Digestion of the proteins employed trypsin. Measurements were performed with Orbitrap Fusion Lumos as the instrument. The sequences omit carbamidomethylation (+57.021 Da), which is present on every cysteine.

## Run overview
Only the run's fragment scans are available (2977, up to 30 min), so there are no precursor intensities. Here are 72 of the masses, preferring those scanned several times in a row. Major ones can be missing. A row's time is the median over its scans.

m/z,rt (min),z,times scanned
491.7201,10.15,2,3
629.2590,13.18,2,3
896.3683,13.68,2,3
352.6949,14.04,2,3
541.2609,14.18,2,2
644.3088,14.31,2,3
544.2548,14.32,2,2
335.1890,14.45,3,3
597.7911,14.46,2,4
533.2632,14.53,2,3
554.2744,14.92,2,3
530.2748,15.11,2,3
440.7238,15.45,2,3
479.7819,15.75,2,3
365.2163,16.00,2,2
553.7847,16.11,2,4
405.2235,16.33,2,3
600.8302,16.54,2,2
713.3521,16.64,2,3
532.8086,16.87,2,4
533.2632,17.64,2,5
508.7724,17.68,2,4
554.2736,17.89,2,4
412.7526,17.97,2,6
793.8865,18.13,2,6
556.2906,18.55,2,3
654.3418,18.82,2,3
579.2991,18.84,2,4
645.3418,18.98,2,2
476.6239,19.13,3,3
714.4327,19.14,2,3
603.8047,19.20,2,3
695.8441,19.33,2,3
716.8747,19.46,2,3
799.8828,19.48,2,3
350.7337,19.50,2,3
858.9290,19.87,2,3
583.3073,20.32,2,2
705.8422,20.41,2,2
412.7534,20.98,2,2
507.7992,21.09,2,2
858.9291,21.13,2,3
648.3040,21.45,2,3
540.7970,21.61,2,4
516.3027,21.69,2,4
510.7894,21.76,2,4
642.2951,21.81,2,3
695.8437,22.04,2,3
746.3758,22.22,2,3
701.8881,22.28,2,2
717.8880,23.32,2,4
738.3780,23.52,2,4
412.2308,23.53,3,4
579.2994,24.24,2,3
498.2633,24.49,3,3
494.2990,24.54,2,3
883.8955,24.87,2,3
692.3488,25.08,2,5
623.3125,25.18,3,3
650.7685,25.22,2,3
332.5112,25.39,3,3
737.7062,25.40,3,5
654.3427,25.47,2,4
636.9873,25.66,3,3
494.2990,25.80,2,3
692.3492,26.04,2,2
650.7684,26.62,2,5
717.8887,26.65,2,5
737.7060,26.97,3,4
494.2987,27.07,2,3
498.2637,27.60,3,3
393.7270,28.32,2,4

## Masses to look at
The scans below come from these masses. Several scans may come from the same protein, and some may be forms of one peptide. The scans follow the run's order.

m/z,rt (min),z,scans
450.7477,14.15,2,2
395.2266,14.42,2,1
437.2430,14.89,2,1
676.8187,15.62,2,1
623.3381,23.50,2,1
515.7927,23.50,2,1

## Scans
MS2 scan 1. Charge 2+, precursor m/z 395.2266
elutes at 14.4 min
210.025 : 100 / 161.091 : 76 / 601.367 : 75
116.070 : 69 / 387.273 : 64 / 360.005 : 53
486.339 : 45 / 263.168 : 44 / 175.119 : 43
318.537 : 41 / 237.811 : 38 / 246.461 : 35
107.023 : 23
Interpreted peaks: 175.119 is y(1); 387.273 is y(3); 486.339 is y(4); 601.367 is y(5); 161.091 is a(2)
ID: STDVIVR - 0.99

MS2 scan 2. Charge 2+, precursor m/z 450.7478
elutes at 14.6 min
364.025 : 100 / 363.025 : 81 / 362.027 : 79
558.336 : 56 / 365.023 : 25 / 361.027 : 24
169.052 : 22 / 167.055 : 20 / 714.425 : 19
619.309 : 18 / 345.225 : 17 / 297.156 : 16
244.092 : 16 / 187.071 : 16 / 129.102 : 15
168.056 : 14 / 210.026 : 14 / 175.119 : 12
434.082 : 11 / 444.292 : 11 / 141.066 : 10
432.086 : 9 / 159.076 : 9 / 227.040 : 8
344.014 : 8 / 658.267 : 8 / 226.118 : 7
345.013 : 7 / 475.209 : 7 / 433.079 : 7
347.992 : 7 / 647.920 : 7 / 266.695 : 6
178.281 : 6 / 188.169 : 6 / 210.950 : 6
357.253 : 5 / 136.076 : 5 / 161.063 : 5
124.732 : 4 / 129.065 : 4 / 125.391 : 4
Interpreted peaks: 175.119 is y(1); 345.225 is y(3); 558.336 is y(5); 244.092 is b(2)
ID: QDVVNAVR - 0.55; alternatively another sequence or form - 0.45

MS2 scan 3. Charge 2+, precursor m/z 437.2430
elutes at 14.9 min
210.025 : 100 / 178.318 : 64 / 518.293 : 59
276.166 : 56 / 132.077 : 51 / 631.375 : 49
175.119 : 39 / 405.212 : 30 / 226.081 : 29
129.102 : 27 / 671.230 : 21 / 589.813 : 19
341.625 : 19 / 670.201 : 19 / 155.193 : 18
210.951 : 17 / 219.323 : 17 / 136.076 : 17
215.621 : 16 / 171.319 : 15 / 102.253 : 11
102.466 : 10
Interpreted peaks: 175.119 is y(1); 276.166 is y(2); 405.212 is y(3); 518.293 is y(4); 631.375 is y(5); 226.081 is b(2)-17
ID: NQLLETR - 0.95

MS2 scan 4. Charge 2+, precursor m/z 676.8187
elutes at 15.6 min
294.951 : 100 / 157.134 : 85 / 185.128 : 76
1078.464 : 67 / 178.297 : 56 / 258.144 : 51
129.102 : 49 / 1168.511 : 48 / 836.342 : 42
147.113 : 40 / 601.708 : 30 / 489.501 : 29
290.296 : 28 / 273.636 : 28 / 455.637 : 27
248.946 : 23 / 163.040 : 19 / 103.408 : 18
Interpreted peaks: 147.113 is y(1); 1168.511 is y(10); 185.128 is b(2); 836.342 is b(8); 1078.464 is b(10); 129.102 is y(1)-18; 258.144 is y(2)-17; 157.134 is a(2)
ID: ALEEANADLEQK plus a sodium ion in place of a proton (+21.982 Da), site not determined - 0.40; alternatively another sequence or form - 0.60

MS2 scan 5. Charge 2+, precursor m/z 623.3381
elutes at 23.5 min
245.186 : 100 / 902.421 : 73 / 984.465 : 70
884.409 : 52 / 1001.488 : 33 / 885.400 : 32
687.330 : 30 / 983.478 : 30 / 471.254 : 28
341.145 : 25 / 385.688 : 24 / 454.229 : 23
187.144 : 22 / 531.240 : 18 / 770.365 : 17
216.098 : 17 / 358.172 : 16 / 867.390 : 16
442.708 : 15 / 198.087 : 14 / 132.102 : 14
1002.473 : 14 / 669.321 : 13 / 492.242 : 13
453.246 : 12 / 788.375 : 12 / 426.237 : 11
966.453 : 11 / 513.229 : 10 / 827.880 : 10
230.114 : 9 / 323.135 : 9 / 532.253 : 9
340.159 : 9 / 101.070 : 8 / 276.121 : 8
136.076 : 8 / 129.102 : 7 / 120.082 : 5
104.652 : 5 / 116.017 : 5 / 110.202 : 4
Interpreted peaks: 132.102 is y(1); 245.186 is y(2); 902.421 is b(8); 1001.488 is b(9); 884.409 is b(8)-18; 885.400 is b(8)-17; 442.708 is b(8)-18^2; 983.478 is b(9)-18; 984.465 is b(9)-17; 492.242 is b(9)-18^2; 216.098 is a(2); 101.070 is Q immonium
ID: NETTAQEKVII - 0.80; alternatively NTETAQEKVII - 0.10

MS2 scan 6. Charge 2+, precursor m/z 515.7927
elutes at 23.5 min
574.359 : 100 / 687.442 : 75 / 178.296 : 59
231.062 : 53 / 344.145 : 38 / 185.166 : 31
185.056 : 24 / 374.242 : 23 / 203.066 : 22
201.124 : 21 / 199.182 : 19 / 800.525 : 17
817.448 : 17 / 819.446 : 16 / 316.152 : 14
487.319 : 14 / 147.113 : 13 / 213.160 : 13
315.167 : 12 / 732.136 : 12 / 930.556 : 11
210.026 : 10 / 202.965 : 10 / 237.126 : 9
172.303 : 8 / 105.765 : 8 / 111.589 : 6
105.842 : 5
Interpreted peaks: 147.113 is y(1); 374.242 is y(3); 487.319 is y(4); 574.359 is y(5); 687.442 is y(6); 800.525 is y(7); 231.062 is b(2); 344.145 is b(3); 203.066 is a(2); 316.152 is a(3); 201.124 is LS internal; 315.167 is SIN internal
ID: DDLLSINLK - 0.99

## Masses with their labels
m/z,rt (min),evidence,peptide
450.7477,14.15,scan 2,QDVVNAVR (uncertain)
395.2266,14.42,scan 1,STDVIVR
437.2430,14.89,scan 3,NQLLETR
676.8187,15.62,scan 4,"ALEEANADLEQK, carrying a sodium ion in place of a proton (+21.982 Da) at an undetermined site (only a guess)"
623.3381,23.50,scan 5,NETTAQEKVII (uncertain)
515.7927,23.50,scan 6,DDLLSINLK